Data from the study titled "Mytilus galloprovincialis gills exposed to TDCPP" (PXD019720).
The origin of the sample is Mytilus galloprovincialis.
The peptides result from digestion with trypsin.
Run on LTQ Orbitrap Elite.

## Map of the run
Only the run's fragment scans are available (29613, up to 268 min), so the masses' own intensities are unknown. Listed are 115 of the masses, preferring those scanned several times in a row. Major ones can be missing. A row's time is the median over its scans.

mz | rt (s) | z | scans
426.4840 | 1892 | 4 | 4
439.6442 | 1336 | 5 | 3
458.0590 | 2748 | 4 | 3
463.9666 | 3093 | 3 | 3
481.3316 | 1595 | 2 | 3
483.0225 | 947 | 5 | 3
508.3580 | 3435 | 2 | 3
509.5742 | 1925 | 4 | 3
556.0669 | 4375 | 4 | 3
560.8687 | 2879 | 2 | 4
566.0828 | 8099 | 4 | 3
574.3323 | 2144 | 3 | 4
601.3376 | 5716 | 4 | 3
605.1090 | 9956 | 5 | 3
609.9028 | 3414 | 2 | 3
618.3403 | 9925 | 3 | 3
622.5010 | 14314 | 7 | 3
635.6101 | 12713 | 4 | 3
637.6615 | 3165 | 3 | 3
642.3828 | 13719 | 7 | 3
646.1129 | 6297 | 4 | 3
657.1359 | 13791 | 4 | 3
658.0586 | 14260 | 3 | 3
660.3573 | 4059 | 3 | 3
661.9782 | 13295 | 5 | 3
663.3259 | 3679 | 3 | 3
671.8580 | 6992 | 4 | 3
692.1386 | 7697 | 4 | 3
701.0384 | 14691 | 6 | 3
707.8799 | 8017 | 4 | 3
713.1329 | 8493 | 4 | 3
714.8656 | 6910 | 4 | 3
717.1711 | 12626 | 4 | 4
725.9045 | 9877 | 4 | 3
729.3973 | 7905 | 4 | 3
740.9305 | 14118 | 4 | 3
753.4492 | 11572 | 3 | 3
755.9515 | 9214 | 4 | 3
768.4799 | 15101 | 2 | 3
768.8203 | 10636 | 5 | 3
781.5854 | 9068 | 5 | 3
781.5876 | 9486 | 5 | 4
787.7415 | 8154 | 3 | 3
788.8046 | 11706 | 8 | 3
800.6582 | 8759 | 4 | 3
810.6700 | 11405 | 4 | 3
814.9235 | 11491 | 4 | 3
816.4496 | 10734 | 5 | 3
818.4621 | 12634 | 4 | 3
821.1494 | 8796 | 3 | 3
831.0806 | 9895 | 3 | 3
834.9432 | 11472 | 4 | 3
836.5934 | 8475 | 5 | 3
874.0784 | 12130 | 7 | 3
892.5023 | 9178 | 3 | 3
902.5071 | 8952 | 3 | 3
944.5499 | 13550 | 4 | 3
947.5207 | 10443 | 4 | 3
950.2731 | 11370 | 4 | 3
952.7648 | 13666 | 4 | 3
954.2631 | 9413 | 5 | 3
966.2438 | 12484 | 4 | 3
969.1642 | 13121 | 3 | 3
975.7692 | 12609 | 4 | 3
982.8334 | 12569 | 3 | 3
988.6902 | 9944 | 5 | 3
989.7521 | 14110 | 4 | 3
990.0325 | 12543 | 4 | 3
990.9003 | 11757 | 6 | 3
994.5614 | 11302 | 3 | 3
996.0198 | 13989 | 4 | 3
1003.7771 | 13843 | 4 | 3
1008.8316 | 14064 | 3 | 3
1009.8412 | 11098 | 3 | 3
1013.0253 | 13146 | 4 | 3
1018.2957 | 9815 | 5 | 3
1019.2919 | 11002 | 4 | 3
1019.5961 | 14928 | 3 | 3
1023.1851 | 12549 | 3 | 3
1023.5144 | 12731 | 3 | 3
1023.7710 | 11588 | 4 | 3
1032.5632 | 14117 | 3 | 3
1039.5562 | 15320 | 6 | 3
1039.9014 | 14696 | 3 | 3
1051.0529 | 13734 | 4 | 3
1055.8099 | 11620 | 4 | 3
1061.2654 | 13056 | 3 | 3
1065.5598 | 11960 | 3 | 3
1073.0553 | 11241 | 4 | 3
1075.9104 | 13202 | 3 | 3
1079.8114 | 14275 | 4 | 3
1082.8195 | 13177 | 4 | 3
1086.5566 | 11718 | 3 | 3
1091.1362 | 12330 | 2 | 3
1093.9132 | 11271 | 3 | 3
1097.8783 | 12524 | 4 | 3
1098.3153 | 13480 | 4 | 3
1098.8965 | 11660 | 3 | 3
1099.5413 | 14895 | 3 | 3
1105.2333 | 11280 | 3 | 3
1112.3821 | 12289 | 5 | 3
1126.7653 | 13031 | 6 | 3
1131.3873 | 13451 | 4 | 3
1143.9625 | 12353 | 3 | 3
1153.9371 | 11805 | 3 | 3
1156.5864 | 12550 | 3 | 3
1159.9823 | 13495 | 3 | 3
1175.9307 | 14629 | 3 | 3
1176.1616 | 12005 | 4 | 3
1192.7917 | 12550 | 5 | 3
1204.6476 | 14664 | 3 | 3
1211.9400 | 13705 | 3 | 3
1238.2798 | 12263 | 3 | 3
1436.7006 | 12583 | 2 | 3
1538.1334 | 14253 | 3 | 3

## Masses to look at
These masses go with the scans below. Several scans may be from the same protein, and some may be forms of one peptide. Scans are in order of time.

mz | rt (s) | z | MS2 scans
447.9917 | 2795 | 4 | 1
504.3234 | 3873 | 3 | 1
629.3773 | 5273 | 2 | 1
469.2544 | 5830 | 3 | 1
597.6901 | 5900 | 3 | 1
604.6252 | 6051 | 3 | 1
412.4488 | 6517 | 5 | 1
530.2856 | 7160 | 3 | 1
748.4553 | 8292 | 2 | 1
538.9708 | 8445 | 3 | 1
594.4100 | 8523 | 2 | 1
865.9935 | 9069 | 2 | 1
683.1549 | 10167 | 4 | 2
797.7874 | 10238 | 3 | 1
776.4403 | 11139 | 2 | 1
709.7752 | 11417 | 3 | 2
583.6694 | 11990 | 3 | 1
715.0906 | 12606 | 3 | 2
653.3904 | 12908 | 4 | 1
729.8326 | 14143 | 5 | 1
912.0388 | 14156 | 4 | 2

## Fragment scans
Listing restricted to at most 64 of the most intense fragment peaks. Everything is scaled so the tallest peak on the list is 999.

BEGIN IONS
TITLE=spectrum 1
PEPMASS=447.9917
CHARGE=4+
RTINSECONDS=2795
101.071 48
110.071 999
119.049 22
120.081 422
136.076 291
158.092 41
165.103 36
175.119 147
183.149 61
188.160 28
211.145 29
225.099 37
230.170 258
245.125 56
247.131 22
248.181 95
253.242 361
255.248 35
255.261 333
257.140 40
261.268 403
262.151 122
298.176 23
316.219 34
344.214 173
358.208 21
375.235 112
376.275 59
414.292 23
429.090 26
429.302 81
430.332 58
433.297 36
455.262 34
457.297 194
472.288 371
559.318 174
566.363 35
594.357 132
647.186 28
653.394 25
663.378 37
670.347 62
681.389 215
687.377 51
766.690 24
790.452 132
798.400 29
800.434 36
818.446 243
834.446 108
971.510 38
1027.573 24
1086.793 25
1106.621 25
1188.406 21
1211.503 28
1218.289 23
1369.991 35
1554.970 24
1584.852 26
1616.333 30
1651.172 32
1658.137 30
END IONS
Possible peptides: {"[+229.1629]-NLHSHHFQSPLSR": "99%"}
Source protein: MIR domain-containing protein (MGAL_10B055906, A0A8B6BQR5)
Peaks accounted for:
101.071: imm. Q
110.071: imm. H
120.081: imm. F
158.092: y_1-NH3
175.119: y_1
183.149: PL-CO internal
211.145: PL internal
225.099: HS internal
230.170: cleaved tag
245.125: y_2-NH3
262.151: y_2
298.176: SPL internal
316.219: a_1
344.214: b_1
358.208: y_3-NH3
375.235: y_3
429.302: a_2
455.262: y_4-NH3
457.297: b_2
472.288: y_4
559.318: y_5
566.363: a_3
594.357: b_3
653.394: a_4
663.378: b_4-H2O
670.347: y_6-NH3
681.389: b_4
687.377: y_6
790.452: a_5
800.434: b_5-H2O
818.446: b_5
834.446: y_7
971.510: y_8

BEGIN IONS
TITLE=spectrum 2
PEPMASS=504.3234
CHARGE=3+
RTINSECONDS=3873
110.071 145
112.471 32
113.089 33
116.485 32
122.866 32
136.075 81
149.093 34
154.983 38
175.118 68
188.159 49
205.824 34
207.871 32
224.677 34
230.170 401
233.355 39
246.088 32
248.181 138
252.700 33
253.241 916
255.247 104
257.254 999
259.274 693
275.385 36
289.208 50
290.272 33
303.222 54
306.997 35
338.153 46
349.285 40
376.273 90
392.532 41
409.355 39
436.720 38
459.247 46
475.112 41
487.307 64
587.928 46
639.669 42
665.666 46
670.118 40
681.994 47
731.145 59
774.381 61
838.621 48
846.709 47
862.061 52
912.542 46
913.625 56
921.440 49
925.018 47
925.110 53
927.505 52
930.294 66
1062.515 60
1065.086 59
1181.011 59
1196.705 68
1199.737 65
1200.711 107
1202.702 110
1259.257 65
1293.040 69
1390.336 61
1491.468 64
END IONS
Possible peptides: no confident match

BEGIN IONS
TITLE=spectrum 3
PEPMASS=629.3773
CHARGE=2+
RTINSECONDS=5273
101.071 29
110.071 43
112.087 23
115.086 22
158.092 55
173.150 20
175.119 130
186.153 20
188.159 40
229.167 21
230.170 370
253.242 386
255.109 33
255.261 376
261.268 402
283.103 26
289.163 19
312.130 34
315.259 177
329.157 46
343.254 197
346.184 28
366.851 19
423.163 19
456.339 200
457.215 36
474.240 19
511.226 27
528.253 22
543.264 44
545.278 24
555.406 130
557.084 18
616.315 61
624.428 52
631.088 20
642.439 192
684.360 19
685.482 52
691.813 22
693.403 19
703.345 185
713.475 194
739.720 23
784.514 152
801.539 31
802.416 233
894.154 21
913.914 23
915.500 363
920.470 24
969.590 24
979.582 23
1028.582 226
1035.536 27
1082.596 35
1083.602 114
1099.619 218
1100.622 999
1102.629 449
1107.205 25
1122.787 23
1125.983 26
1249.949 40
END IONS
Possible peptides: {"[+229.1629]-LLVSAAQGNR": "99%"}
Source protein: Annexin (MGAL_10B023205, A0A8B6D3G0)
Peaks accounted for:
101.071: imm. Q
112.087: imm. R-NH3
158.092: y_1-NH3
175.119: y_1
230.170: cleaved tag
289.163: y_2
315.259: a_1
329.157: y_3-NH3
343.254: b_1
346.184: y_3
456.339: b_2
457.215: y_4-NH3
474.240: y_4
528.253: y_5-NH3
545.278: y_5
555.406: b_3
616.315: y_6
624.428: b_4-H2O
642.439: b_4
685.482: a_5
703.345: y_7
713.475: b_5
784.514: b_6
802.416: y_8
915.500: y_9
969.590: b_8

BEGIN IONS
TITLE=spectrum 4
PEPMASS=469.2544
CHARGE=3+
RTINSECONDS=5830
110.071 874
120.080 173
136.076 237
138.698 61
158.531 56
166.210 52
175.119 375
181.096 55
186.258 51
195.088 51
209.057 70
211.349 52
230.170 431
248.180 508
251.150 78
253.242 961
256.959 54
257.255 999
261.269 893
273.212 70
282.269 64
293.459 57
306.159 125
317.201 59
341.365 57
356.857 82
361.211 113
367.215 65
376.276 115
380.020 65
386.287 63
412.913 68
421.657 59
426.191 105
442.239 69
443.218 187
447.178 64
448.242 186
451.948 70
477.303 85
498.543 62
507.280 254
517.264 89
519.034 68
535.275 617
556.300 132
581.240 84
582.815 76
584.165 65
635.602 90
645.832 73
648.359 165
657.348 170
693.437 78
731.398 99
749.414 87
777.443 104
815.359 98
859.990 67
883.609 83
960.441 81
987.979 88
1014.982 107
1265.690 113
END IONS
Possible peptides: {"[+229.1629]-MSSLTTLHMR": "99%"}
Source protein: Leucine-rich repeat-containing protein 23 (MGAL_10B078469, A0A8B6G4D5)
Peaks accounted for:
110.071: imm. H
175.119: y_1
230.170: cleaved tag
306.159: y_2
361.211: b_1
426.191: y_3-NH3
443.218: y_3
448.242: b_2
507.280: a_3
517.264: b_3-H2O
535.275: b_3
556.300: y_4
648.359: b_4
657.348: y_5
731.398: b_5-H2O

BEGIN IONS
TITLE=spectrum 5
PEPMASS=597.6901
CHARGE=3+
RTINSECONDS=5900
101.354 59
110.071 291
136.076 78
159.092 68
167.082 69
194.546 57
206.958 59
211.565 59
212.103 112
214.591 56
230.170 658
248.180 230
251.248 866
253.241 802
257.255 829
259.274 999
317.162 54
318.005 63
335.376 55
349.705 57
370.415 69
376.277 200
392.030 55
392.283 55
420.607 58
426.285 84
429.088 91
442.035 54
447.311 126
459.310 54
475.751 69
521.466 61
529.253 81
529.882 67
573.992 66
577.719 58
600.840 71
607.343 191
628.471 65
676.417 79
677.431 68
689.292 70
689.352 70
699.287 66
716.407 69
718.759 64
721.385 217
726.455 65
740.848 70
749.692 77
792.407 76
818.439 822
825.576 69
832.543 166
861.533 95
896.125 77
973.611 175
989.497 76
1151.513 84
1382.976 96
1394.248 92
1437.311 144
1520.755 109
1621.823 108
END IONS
Possible peptides: {"[+229.1629]-K[+229.1629]SWIPNC[+57.0215]AK[+229.1629]": "99%"}
Source protein: Dynein axonemal heavy chain (MGAL_10B087308, A0A8B6GAC4)
Peaks accounted for:
159.092: imm. W
230.170: cleaved tag
376.277: y_1
447.311: y_2
607.343: y_3
721.385: y_4
818.439: y_5
832.543: a_3
973.611: b_4

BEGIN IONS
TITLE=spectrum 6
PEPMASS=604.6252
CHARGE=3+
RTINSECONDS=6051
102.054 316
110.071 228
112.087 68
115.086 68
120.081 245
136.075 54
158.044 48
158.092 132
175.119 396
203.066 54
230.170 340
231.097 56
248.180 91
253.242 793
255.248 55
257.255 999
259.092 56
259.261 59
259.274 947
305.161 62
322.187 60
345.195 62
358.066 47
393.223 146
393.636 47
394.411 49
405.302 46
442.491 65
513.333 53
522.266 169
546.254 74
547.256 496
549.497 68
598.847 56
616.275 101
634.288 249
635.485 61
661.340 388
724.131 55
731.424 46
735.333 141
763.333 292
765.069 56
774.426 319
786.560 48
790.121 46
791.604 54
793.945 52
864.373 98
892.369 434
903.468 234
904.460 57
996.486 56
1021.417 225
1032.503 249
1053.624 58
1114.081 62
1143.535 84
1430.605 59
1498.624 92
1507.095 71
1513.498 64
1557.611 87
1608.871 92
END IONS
Possible peptides: {"[+229.1629]-DSDSEEEIREAFR": "99%"}
Source protein: Calmodulin (MGAL_10B019037, A0A8B6E763)
Peaks accounted for:
102.054: imm. E
112.087: imm. R-NH3
120.081: imm. F
158.092: y_1-NH3
175.119: y_1
203.066: SD internal
230.170: cleaved tag
231.097: EE-CO internal
259.092: EE internal
305.161: y_2-NH3
322.187: y_2
345.195: b_1
393.223: y_3
522.266: y_4
547.256: b_3
616.275: b_4-H2O
634.288: b_4
661.340: y_5-NH3
735.333: a_5
763.333: b_5
774.426: y_6-NH3
864.373: a_6
892.369: b_6
903.468: y_7-NH3
1021.417: b_7
1032.503: y_8-NH3

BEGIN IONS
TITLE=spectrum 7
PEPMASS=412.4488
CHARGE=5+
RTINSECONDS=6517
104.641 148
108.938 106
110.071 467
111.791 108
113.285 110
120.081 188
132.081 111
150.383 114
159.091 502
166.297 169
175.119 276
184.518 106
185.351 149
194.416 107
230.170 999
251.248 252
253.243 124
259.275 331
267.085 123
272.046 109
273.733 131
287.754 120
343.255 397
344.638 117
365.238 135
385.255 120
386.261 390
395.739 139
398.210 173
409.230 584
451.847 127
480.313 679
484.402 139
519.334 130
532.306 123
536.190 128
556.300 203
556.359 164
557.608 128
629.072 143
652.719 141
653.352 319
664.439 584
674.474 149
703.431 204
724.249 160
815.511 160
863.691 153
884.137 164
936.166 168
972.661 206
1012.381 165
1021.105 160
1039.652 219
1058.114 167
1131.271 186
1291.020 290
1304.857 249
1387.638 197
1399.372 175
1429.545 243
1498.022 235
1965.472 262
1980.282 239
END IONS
Possible peptides: {"[+229.1629]-LHIAWTPK[+229.1629]PFPHR": "99%"}
Source protein: Dynein axonemal heavy chain (MGAL_10B087308, A0A8B6GAC4)
Peaks accounted for:
110.071: imm. H
120.081: imm. F
159.091: imm. W
175.119: y_1
230.170: cleaved tag
343.255: b_1
409.230: y_3
480.313: b_2
556.300: y_4
653.352: y_5
664.439: b_4

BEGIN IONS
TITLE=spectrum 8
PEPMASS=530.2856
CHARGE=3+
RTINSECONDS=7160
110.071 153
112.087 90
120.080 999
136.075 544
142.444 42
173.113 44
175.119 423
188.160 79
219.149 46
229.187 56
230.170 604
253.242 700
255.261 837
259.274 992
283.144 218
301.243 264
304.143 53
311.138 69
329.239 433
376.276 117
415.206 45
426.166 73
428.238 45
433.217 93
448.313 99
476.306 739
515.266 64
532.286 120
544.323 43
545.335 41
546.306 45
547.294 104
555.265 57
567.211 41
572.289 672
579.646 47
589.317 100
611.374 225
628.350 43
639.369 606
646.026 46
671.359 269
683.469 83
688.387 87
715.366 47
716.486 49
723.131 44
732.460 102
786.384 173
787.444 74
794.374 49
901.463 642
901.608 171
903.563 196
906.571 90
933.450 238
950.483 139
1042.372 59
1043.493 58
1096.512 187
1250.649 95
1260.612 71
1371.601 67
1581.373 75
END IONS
Possible peptides: {"[+229.1629]-VFYFDVGSNRR": "99%"}
Source protein: Uncharacterized protein (MGAL_10B058180, A0A8B6GBU1)
Peaks accounted for:
112.087: imm. R-NH3
120.080: imm. F
136.075: imm. Y
175.119: y_1
230.170: cleaved tag
283.144: FY-CO internal
301.243: a_1
311.138: FY internal
329.239: b_1
415.206: GSNR internal
426.166: YFD internal
428.238: y_3-NH3
448.313: a_2
476.306: b_2
515.266: y_4-NH3
572.289: y_5-NH3
589.317: y_5
611.374: a_3
639.369: b_3
671.359: y_6-NH3
688.387: y_6
786.384: y_7-NH3
901.463: b_5
933.450: y_8-NH3
950.483: y_8
1096.512: y_9-NH3
1260.612: y_10

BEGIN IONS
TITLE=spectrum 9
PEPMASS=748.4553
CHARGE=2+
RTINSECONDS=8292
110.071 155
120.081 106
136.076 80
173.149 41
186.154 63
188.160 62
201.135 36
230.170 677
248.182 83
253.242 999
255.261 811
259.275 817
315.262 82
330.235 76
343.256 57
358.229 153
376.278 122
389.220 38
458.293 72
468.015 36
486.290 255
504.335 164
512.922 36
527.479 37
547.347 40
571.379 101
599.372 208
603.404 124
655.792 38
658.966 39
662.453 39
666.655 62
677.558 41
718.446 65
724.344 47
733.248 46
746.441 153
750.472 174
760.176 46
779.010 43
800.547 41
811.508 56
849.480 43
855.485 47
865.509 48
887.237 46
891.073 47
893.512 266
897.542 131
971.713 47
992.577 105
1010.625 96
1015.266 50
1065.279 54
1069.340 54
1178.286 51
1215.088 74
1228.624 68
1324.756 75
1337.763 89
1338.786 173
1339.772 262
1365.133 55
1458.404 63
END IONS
Possible peptides: {"[+229.1629]-QQLFFVQK[+229.1629]": "99%"}
Source protein: Dynein heavy chain, axonemal (MGAL_10B021049, A0A8B6GFB5)
Peaks accounted for:
120.081: imm. F
230.170: cleaved tag
330.235: a_1
358.229: b_1
376.278: y_1
389.220: QLF internal
458.293: a_2
486.290: b_2
504.335: y_2
571.379: a_3
599.372: b_3
603.404: y_3
718.446: a_4
746.441: b_4
750.472: y_4
865.509: a_5
893.512: b_5
897.542: y_5
992.577: b_6
1010.625: y_6

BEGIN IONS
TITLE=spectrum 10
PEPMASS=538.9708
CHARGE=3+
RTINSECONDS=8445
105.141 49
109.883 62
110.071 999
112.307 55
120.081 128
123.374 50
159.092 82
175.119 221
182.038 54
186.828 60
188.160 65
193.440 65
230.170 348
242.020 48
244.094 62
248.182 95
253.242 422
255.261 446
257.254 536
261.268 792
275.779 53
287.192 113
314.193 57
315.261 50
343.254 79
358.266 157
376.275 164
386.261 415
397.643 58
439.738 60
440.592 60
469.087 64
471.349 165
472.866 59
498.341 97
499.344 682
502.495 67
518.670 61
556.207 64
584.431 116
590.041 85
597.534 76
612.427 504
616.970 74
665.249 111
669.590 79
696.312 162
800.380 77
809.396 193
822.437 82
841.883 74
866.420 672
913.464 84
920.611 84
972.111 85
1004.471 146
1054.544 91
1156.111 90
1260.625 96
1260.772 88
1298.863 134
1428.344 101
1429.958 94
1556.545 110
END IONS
Possible peptides: {"[+229.1629]-GVLIHGLNEFMR": "99%"}
Source protein: Cilia- and flagella-associated protein 46 (MGAL_10B045638, A0A8B6CHP5)
Peaks accounted for:
110.071: imm. H
120.081: imm. F
175.119: y_1
230.170: cleaved tag
244.094: NE internal
287.192: b_1
358.266: a_2
386.261: b_2
471.349: a_3
499.344: b_3
584.431: a_4
612.427: b_4
696.312: y_5
809.396: y_6
866.420: y_7

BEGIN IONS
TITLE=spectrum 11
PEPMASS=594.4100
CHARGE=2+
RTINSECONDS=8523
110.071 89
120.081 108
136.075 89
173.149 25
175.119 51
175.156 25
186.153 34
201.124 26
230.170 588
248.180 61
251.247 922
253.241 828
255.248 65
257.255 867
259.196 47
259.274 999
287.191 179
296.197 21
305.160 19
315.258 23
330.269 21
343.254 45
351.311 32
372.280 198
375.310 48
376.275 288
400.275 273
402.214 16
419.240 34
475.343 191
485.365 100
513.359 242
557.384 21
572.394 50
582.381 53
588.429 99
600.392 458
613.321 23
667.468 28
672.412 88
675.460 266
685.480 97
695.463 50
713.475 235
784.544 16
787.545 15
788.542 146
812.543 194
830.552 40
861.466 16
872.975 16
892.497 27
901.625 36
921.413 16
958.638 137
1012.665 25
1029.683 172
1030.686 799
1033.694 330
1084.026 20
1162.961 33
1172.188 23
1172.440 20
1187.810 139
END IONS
Possible peptides: {"[+229.1629]-GLLSIVK[+229.1629]": "90%"}
Source protein: Annexin (MGAL_10B023205, A0A8B6D3G0)
Peaks accounted for:
230.170: cleaved tag
259.196: a_1
287.191: b_1
372.280: a_2
376.275: y_1
400.275: b_2
475.343: y_2
485.365: a_3
513.359: b_3
572.394: a_4
582.381: b_4-H2O
588.429: y_3
600.392: b_4
675.460: y_4
685.480: a_5
695.463: b_5-H2O
713.475: b_5
784.544: a_6
788.542: y_5
812.543: b_6
901.625: y_6
1187.810: p

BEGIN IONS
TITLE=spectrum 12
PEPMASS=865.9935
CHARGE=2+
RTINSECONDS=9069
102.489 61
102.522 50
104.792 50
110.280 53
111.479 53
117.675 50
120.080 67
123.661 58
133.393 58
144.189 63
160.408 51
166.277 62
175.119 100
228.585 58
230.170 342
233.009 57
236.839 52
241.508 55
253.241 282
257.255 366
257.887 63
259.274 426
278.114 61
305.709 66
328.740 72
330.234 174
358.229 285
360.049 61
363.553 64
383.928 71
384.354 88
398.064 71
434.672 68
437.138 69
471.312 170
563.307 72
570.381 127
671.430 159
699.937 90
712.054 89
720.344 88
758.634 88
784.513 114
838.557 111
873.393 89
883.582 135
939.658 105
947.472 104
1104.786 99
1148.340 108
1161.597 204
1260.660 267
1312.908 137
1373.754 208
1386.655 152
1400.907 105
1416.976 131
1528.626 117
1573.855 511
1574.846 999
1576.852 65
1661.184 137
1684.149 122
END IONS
Possible peptides: {"[+229.1629]-QIVTLVQGLGTGC[+57.0215]R": "99%"}
Source protein: Novel STAND NTPase 3 domain-containing protein (MGAL_10B011578, A0A8B6DXU5)
Peaks accounted for:
175.119: y_1
230.170: cleaved tag
330.234: a_1
358.229: b_1
471.312: b_2
570.381: b_3
671.430: b_4
720.344: y_7
784.513: b_5
883.582: b_6
947.472: y_9
1161.597: y_11
1260.660: y_12
1373.754: y_13

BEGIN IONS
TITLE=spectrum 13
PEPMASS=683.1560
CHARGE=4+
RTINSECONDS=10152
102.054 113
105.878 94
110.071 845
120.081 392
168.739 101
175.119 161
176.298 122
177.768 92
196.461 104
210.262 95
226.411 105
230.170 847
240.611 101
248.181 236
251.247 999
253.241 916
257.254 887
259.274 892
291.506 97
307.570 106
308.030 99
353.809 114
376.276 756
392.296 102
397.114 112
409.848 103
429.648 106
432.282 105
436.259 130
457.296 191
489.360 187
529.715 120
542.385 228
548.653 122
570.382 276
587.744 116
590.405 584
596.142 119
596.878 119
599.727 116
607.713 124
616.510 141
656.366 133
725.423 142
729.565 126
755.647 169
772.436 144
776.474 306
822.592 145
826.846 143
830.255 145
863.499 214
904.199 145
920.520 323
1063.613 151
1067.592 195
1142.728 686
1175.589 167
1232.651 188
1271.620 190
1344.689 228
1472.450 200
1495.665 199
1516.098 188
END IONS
Possible peptides: {"[+229.1629]-LK[+229.1629]PTLMHIAAQFGSGETIK[+229.1629]": "90%"}
Source protein: Novel STAND NTPase 3 domain-containing protein (MGAL_10B011578, A0A8B6DXU5)
Peaks accounted for:
102.054: imm. E
110.071: imm. H
120.081: imm. F
230.170: cleaved tag
376.276: y_1
489.360: y_2
590.405: y_3
776.474: y_5
863.499: y_6
920.520: y_7
1067.592: y_8
1142.728: b_6

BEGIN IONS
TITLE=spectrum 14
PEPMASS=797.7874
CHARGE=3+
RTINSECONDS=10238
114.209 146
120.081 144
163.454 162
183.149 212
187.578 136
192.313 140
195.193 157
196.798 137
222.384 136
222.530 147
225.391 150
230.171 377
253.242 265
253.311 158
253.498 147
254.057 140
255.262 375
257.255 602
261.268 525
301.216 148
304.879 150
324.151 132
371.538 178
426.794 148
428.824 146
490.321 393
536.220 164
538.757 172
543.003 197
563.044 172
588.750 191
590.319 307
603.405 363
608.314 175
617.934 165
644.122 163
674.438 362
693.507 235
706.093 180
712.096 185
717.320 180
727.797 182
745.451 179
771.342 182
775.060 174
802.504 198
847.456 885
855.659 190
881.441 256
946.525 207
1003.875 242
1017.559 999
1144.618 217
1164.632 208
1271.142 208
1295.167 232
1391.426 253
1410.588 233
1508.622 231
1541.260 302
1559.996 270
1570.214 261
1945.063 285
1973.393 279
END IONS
Possible peptides: {"[+229.1629]-MQTISGVAFPISQQALNK[+229.1629]": "99%"}
Source protein: Twinfilin (MGAL_10B039668, A0A8B6C4B5)
Peaks accounted for:
120.081: imm. F
230.171: cleaved tag
490.321: y_2
590.319: b_3
603.405: y_3
674.438: y_4
802.504: y_5
847.456: b_6
946.525: b_7
1017.559: b_8
1164.632: b_9

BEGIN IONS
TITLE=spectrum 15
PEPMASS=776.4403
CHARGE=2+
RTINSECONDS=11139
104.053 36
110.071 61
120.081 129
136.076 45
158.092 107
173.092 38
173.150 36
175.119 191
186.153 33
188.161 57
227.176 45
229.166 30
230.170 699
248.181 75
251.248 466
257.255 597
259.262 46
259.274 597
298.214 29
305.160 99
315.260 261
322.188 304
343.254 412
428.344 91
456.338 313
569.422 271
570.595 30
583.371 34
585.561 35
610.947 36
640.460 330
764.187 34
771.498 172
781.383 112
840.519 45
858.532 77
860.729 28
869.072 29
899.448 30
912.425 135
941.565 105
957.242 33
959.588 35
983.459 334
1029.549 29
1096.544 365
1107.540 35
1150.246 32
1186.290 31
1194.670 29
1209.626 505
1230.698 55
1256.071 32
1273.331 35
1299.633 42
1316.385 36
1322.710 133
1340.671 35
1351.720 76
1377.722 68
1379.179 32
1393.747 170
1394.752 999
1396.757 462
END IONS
Possible peptides: {"[+229.1629]-LLLAMSTAAEFR": "99%"}
Source protein: Uncharacterized protein (MGAL_10B058180, A0A8B6GBU1)
Peaks accounted for:
104.053: imm. M
120.081: imm. F
158.092: y_1-NH3
173.092: TA internal
175.119: y_1
227.176: LL internal
230.170: cleaved tag
298.214: LLA internal
305.160: y_2-NH3
315.260: a_1
322.188: y_2
343.254: b_1
428.344: a_2
456.338: b_2
569.422: b_3
640.460: b_4
771.498: b_5
781.383: y_7
840.519: b_6-H2O
858.532: b_6
912.425: y_8
941.565: b_7-H2O
959.588: b_7
983.459: y_9
1096.544: y_10
1209.626: y_11
1230.698: b_10

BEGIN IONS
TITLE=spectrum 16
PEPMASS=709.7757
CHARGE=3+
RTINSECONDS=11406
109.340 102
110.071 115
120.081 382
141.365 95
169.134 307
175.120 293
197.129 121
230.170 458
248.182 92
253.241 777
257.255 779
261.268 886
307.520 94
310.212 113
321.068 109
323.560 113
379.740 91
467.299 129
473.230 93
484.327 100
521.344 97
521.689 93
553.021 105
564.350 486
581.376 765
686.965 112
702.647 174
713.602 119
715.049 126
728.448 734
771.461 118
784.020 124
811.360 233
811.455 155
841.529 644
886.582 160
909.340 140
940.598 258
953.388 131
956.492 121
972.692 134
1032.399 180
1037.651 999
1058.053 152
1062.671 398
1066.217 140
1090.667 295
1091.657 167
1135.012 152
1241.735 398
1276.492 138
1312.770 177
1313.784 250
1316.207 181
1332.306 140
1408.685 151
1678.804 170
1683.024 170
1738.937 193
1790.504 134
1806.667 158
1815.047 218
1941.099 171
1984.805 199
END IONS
Possible peptides: {"[+229.1629]-DK[+229.1629]LAGFPVLFPPVIR": "99%"}
Source protein: Glutathione S-transferase (MGAL_10B047883, A0A8B6CJJ3)
Peaks accounted for:
120.081: imm. F
175.120: y_1
230.170: cleaved tag
310.212: PVL internal
467.299: y_4-NH3
484.327: y_4
564.350: y_5-NH3
581.376: y_5
728.448: y_6
841.529: y_7
886.582: b_4
940.598: y_8
1037.651: y_9
1062.671: a_6
1090.667: b_6
1241.735: y_11
1312.770: y_12
1313.784: y_12 M+1

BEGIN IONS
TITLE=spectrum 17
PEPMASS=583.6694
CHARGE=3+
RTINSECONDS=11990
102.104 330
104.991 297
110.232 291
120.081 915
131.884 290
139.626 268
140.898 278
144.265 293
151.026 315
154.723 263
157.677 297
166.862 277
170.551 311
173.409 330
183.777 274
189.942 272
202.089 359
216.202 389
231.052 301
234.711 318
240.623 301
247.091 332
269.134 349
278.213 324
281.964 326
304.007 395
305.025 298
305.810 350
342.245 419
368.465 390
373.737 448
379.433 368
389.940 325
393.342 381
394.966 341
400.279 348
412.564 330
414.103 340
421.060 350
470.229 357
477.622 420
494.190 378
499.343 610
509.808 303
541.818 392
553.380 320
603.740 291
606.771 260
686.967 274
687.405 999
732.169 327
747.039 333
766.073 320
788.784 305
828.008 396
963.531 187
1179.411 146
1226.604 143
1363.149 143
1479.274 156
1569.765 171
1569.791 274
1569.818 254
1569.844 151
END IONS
Possible peptides: {"[+229.1629]-GLVMGVFDGVTGIVR": "30%"}
Source protein: Vacuolar protein sorting-associated protein 13A/C (MGAL_10B034658, A0A8B6GVV3), if the peptide is right
Peaks accounted for:
120.081: imm. F
400.279: b_2
499.343: b_3
687.405: b_5
963.531: y_9

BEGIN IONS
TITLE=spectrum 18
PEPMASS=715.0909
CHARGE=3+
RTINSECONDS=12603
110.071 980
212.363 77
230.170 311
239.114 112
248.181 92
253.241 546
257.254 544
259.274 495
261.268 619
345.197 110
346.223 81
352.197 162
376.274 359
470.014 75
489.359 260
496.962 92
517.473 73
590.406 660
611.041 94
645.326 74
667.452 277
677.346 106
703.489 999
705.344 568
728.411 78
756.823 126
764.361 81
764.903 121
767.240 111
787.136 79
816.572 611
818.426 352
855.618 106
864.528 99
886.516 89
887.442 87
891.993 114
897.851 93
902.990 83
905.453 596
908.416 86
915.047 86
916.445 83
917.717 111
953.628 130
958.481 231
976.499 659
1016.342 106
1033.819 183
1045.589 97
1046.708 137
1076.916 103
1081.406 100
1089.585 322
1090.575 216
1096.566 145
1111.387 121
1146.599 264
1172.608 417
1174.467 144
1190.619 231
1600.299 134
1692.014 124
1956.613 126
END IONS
Possible peptides: {"[+229.1629]-DISC[+57.0215]LSALTHLLTLK[+229.1629]": "99%"}
Source protein: Leucine-rich repeat-containing protein 23 (MGAL_10B078469, A0A8B6G4D5)
Peaks accounted for:
110.071: imm. H
230.170: cleaved tag
239.114: TH internal
345.197: b_1
352.197: LTH internal
376.274: y_1
489.359: y_2
590.406: y_3
677.346: a_4
703.489: y_4
705.344: b_4
816.572: y_5
818.426: b_5
887.442: b_6-H2O
905.453: b_6
953.628: y_6
958.481: b_7-H2O
976.499: b_7
1089.585: b_8
1172.608: b_9-H2O
1190.619: b_9

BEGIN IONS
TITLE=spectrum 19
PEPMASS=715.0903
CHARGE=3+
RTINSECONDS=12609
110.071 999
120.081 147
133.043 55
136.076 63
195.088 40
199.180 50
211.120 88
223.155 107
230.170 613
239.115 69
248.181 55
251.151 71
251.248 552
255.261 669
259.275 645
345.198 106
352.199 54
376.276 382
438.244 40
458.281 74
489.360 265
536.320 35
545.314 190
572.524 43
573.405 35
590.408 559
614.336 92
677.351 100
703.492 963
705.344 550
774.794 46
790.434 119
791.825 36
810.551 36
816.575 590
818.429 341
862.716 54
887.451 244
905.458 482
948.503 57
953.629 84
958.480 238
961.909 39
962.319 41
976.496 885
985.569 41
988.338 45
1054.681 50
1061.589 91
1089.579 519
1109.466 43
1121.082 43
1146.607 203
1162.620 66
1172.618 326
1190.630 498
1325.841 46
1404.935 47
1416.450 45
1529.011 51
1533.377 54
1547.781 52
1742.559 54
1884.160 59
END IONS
The same precursor as scan 18 and at about the same time. Shared peaks include that scan's b_8, b_9, y_1, y_2, y_3, y_4, y_5 and y_6.
Possible peptides: {"[+229.1629]-DISC[+57.0215]LSALTHLLTLK[+229.1629]": "99%"}
Source protein: Leucine-rich repeat-containing protein 23 (MGAL_10B078469, A0A8B6G4D5)
Peaks accounted for:
110.071: imm. H
133.043: imm. C(cam)
211.120: TH-CO internal
223.155: HL-CO internal
230.170: cleaved tag
239.115: TH internal
251.151: HL internal
345.198: b_1
352.199: LTH internal
376.276: y_1
458.281: b_2
489.360: y_2
545.314: b_3
590.408: y_3
677.351: a_4
703.492: y_4
705.344: b_4
790.434: a_5
816.575: y_5
818.429: b_5
887.451: b_6-H2O
905.458: b_6
948.503: a_7
953.629: y_6
958.480: b_7-H2O
976.496: b_7
1054.681: y_7
1061.589: a_8
1089.579: b_8
1172.618: b_9-H2O
1190.630: b_9
1325.841: y_10

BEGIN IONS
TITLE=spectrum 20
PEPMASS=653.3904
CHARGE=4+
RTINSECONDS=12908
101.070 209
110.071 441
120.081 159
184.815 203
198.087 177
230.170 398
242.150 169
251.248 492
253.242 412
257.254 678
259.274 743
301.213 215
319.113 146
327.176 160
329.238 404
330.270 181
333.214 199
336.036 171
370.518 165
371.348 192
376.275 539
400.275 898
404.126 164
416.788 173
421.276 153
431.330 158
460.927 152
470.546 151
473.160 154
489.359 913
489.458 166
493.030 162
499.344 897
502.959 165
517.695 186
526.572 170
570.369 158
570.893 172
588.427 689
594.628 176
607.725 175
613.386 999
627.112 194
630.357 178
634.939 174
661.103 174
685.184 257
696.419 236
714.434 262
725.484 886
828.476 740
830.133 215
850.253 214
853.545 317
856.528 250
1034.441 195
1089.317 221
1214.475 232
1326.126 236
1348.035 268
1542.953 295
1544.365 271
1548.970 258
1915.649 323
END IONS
Possible peptides: {"[+229.1629]-VAVNTNISDLQIFLQHVIK[+229.1629]": "99%"}
Source protein: Coatomer subunit beta (MGAL_10B014351, A0A8B6F1F4)
Peaks accounted for:
101.070: imm. Q
110.071: imm. H
120.081: imm. F
230.170: cleaved tag
242.150: LQ internal
329.238: b_1
376.275: y_1
400.275: b_2
489.359: y_2
499.344: b_3
588.427: y_3
613.386: b_4
696.419: b_5-H2O
714.434: b_5
725.484: y_4
828.476: b_6
853.545: y_5

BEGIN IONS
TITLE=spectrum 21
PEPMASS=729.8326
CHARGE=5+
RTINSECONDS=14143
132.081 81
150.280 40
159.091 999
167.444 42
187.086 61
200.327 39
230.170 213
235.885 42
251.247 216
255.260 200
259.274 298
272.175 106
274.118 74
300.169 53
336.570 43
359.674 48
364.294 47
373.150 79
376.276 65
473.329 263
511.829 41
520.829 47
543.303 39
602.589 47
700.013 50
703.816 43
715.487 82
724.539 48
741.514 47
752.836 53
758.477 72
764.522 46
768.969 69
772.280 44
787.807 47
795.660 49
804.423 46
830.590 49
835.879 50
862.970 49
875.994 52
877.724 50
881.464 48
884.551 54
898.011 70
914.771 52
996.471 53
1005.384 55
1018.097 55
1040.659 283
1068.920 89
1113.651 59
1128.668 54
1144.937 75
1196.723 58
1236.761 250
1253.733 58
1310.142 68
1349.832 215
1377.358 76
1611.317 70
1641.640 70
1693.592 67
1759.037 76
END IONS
Possible peptides: {"[+229.1629]-QK[+229.1629]PIDPVIWLADWLLENNPNK[+229.1629]PK[+229.1629]": "90%"}
Source protein: Nucleoside diphosphate kinase homolog 5 (MGAL_10B026190, A0A8B6DBB7)
Peaks accounted for:
159.091: imm. W
230.170: cleaved tag
373.150: ADW internal
376.276: y_1
473.329: y_2
511.829: b_5-H2O 2+
520.829: b_5 2+
715.487: b_2
830.590: y_3
1040.659: b_5
1236.761: b_7

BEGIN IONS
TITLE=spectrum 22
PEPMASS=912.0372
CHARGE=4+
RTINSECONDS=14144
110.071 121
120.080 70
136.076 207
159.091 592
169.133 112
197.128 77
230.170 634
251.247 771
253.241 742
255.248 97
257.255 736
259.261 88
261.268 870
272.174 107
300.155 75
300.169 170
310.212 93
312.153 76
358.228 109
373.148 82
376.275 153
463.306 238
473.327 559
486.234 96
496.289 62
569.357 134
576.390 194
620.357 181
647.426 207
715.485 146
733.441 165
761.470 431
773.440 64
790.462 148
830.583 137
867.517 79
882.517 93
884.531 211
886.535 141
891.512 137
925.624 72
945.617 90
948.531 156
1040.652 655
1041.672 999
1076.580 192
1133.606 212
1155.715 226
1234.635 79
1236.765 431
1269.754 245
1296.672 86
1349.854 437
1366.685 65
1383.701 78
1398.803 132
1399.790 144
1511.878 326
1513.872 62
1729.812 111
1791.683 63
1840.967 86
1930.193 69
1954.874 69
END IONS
Same neutral mass as scan 21, at another charge and at about the same time. The peaks in common include that scan's b_2, b_5, b_7, y_1, y_2 and y_3.
Possible peptides: {"[+229.1629]-QK[+229.1629]PIDPVIWLADWLLENNPNK[+229.1629]PK[+229.1629]": "99%"}
Source protein: Nucleoside diphosphate kinase homolog 5 (MGAL_10B026190, A0A8B6DBB7)
Peaks accounted for:
159.091: imm. W
230.170: cleaved tag
300.155: LAD internal
310.212: PVI internal
312.153: DPV internal
358.228: b_1
373.148: ADW internal
376.275: y_1
463.306: b_4 2+
473.327: y_2
486.234: WLAD internal
496.289: PVIW internal
569.357: b_6 2+
715.485: b_2
830.583: y_3
925.624: b_4
1040.652: b_5
1041.672: y_5
1155.715: y_6
1236.765: b_7
1269.754: y_7
1349.854: b_8
1398.803: y_8
1511.878: y_9

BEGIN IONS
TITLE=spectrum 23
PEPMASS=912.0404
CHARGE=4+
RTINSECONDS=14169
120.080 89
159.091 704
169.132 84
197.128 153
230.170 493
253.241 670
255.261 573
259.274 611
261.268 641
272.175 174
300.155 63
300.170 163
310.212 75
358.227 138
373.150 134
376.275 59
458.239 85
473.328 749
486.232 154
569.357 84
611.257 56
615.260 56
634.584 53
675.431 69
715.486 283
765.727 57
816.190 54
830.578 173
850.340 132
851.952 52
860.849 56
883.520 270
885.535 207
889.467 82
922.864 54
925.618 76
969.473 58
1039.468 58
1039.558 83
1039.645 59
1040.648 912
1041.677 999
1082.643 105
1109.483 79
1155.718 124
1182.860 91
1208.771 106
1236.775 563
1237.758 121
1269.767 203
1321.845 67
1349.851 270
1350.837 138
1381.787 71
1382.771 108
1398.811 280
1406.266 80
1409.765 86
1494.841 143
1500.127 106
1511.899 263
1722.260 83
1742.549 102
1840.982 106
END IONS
The same neutral mass as scan 21, at another charge and at about the same time. Shared peaks include that scan's b_2, b_5, b_7, y_1, y_2 and y_3.
Possible peptides: {"[+229.1629]-QK[+229.1629]PIDPVIWLADWLLENNPNK[+229.1629]PK[+229.1629]": "99%"}
Source protein: Nucleoside diphosphate kinase homolog 5 (MGAL_10B026190, A0A8B6DBB7)
Peaks accounted for:
159.091: imm. W
169.132: PV-CO internal
197.128: PV internal
230.170: cleaved tag
272.175: IW-CO internal
300.155: LAD internal
300.170: IW internal
310.212: PVI internal
358.227: b_1
373.150: ADW internal
376.275: y_1
473.328: y_2
486.232: WLAD internal
569.357: b_6 2+
675.431: b_8 2+
715.486: b_2
830.578: y_3
925.618: b_4
1040.648: b_5
1041.677: y_5
1155.718: y_6
1208.771: a_7
1236.775: b_7
1269.767: y_7
1349.851: b_8
1381.787: y_8-NH3
1398.811: y_8
1511.899: y_9

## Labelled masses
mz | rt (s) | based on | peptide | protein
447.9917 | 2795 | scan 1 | [+229.1629]-NLHSHHFQSPLSR | MIR domain-containing protein (A0A8B6BQR5)
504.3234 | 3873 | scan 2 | unlabelled | -
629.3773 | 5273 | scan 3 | [+229.1629]-LLVSAAQGNR | Annexin (A0A8B6D3G0)
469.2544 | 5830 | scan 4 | [+229.1629]-MSSLTTLHMR | Leucine-rich repeat-containing protein 23 (A0A8B6G4D5)
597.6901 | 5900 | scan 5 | [+229.1629]-K[+229.1629]SWIPNC[+57.0215]AK[+229.1629] | Dynein axonemal heavy chain (A0A8B6GAC4)
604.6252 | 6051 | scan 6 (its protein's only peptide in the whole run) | [+229.1629]-DSDSEEEIREAFR | Calmodulin (A0A8B6E763) (rests on one peptide)
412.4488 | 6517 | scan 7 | [+229.1629]-LHIAWTPK[+229.1629]PFPHR | Dynein axonemal heavy chain (A0A8B6GAC4)
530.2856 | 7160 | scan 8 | [+229.1629]-VFYFDVGSNRR | Uncharacterized protein (A0A8B6GBU1)
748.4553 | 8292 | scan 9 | [+229.1629]-QQLFFVQK[+229.1629] | Dynein heavy chain, axonemal (A0A8B6GFB5)
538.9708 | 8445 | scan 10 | [+229.1629]-GVLIHGLNEFMR | Cilia- and flagella-associated protein 46 (A0A8B6CHP5)
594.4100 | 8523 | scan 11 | [+229.1629]-GLLSIVK[+229.1629] | Annexin (A0A8B6D3G0)
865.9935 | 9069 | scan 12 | [+229.1629]-QIVTLVQGLGTGC[+57.0215]R | Novel STAND NTPase 3 domain-containing protein (A0A8B6DXU5)
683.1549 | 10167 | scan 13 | [+229.1629]-LK[+229.1629]PTLMHIAAQFGSGETIK[+229.1629] | Novel STAND NTPase 3 domain-containing protein (A0A8B6DXU5)
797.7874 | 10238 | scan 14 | [+229.1629]-MQTISGVAFPISQQALNK[+229.1629] | Twinfilin (A0A8B6C4B5)
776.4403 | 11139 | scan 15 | [+229.1629]-LLLAMSTAAEFR | Uncharacterized protein (A0A8B6GBU1)
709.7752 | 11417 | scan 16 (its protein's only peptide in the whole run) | [+229.1629]-DK[+229.1629]LAGFPVLFPPVIR | Glutathione S-transferase (A0A8B6CJJ3) (rests on one peptide)
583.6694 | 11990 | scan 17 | [+229.1629]-GLVMGVFDGVTGIVR (only a guess) | Vacuolar protein sorting-associated protein 13A/C (A0A8B6GVV3), if the peptide is right
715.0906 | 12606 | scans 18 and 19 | [+229.1629]-DISC[+57.0215]LSALTHLLTLK[+229.1629] | Leucine-rich repeat-containing protein 23 (A0A8B6G4D5)
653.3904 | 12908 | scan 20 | [+229.1629]-VAVNTNISDLQIFLQHVIK[+229.1629] | Coatomer subunit beta (A0A8B6F1F4)
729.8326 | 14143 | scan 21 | [+229.1629]-QK[+229.1629]PIDPVIWLADWLLENNPNK[+229.1629]PK[+229.1629] | Nucleoside diphosphate kinase homolog 5 (A0A8B6DBB7)
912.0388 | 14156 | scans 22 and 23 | [+229.1629]-QK[+229.1629]PIDPVIWLADWLLENNPNK[+229.1629]PK[+229.1629] | Nucleoside diphosphate kinase homolog 5 (A0A8B6DBB7)

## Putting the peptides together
- Scans 3 and 11: 2 peptides of Annexin (MGAL_10B023205, A0A8B6D3G0). These scans cover residues 212-221 and 323-329 of its 406 residues.
- Scans 4, 18 and 19: 2 peptides of Leucine-rich repeat-containing protein 23 (MGAL_10B078469, A0A8B6G4D5). These scans cover residues 111-125 and 227-236 of its 354 residues.
- Scans 5 and 7: 2 peptides of Dynein axonemal heavy chain (MGAL_10B087308, A0A8B6GAC4). These scans cover residues 255-267 and 348-356 of its 722 residues.
- Scans 8 and 15: 2 peptides of Uncharacterized protein (MGAL_10B058180, A0A8B6GBU1). These scans cover residues 160-171 and 286-296 of its 351 residues.
- Scans 12 and 13: 2 peptides of Novel STAND NTPase 3 domain-containing protein (MGAL_10B011578, A0A8B6DXU5). These scans cover residues 666-684 and 782-795 of its 962 residues.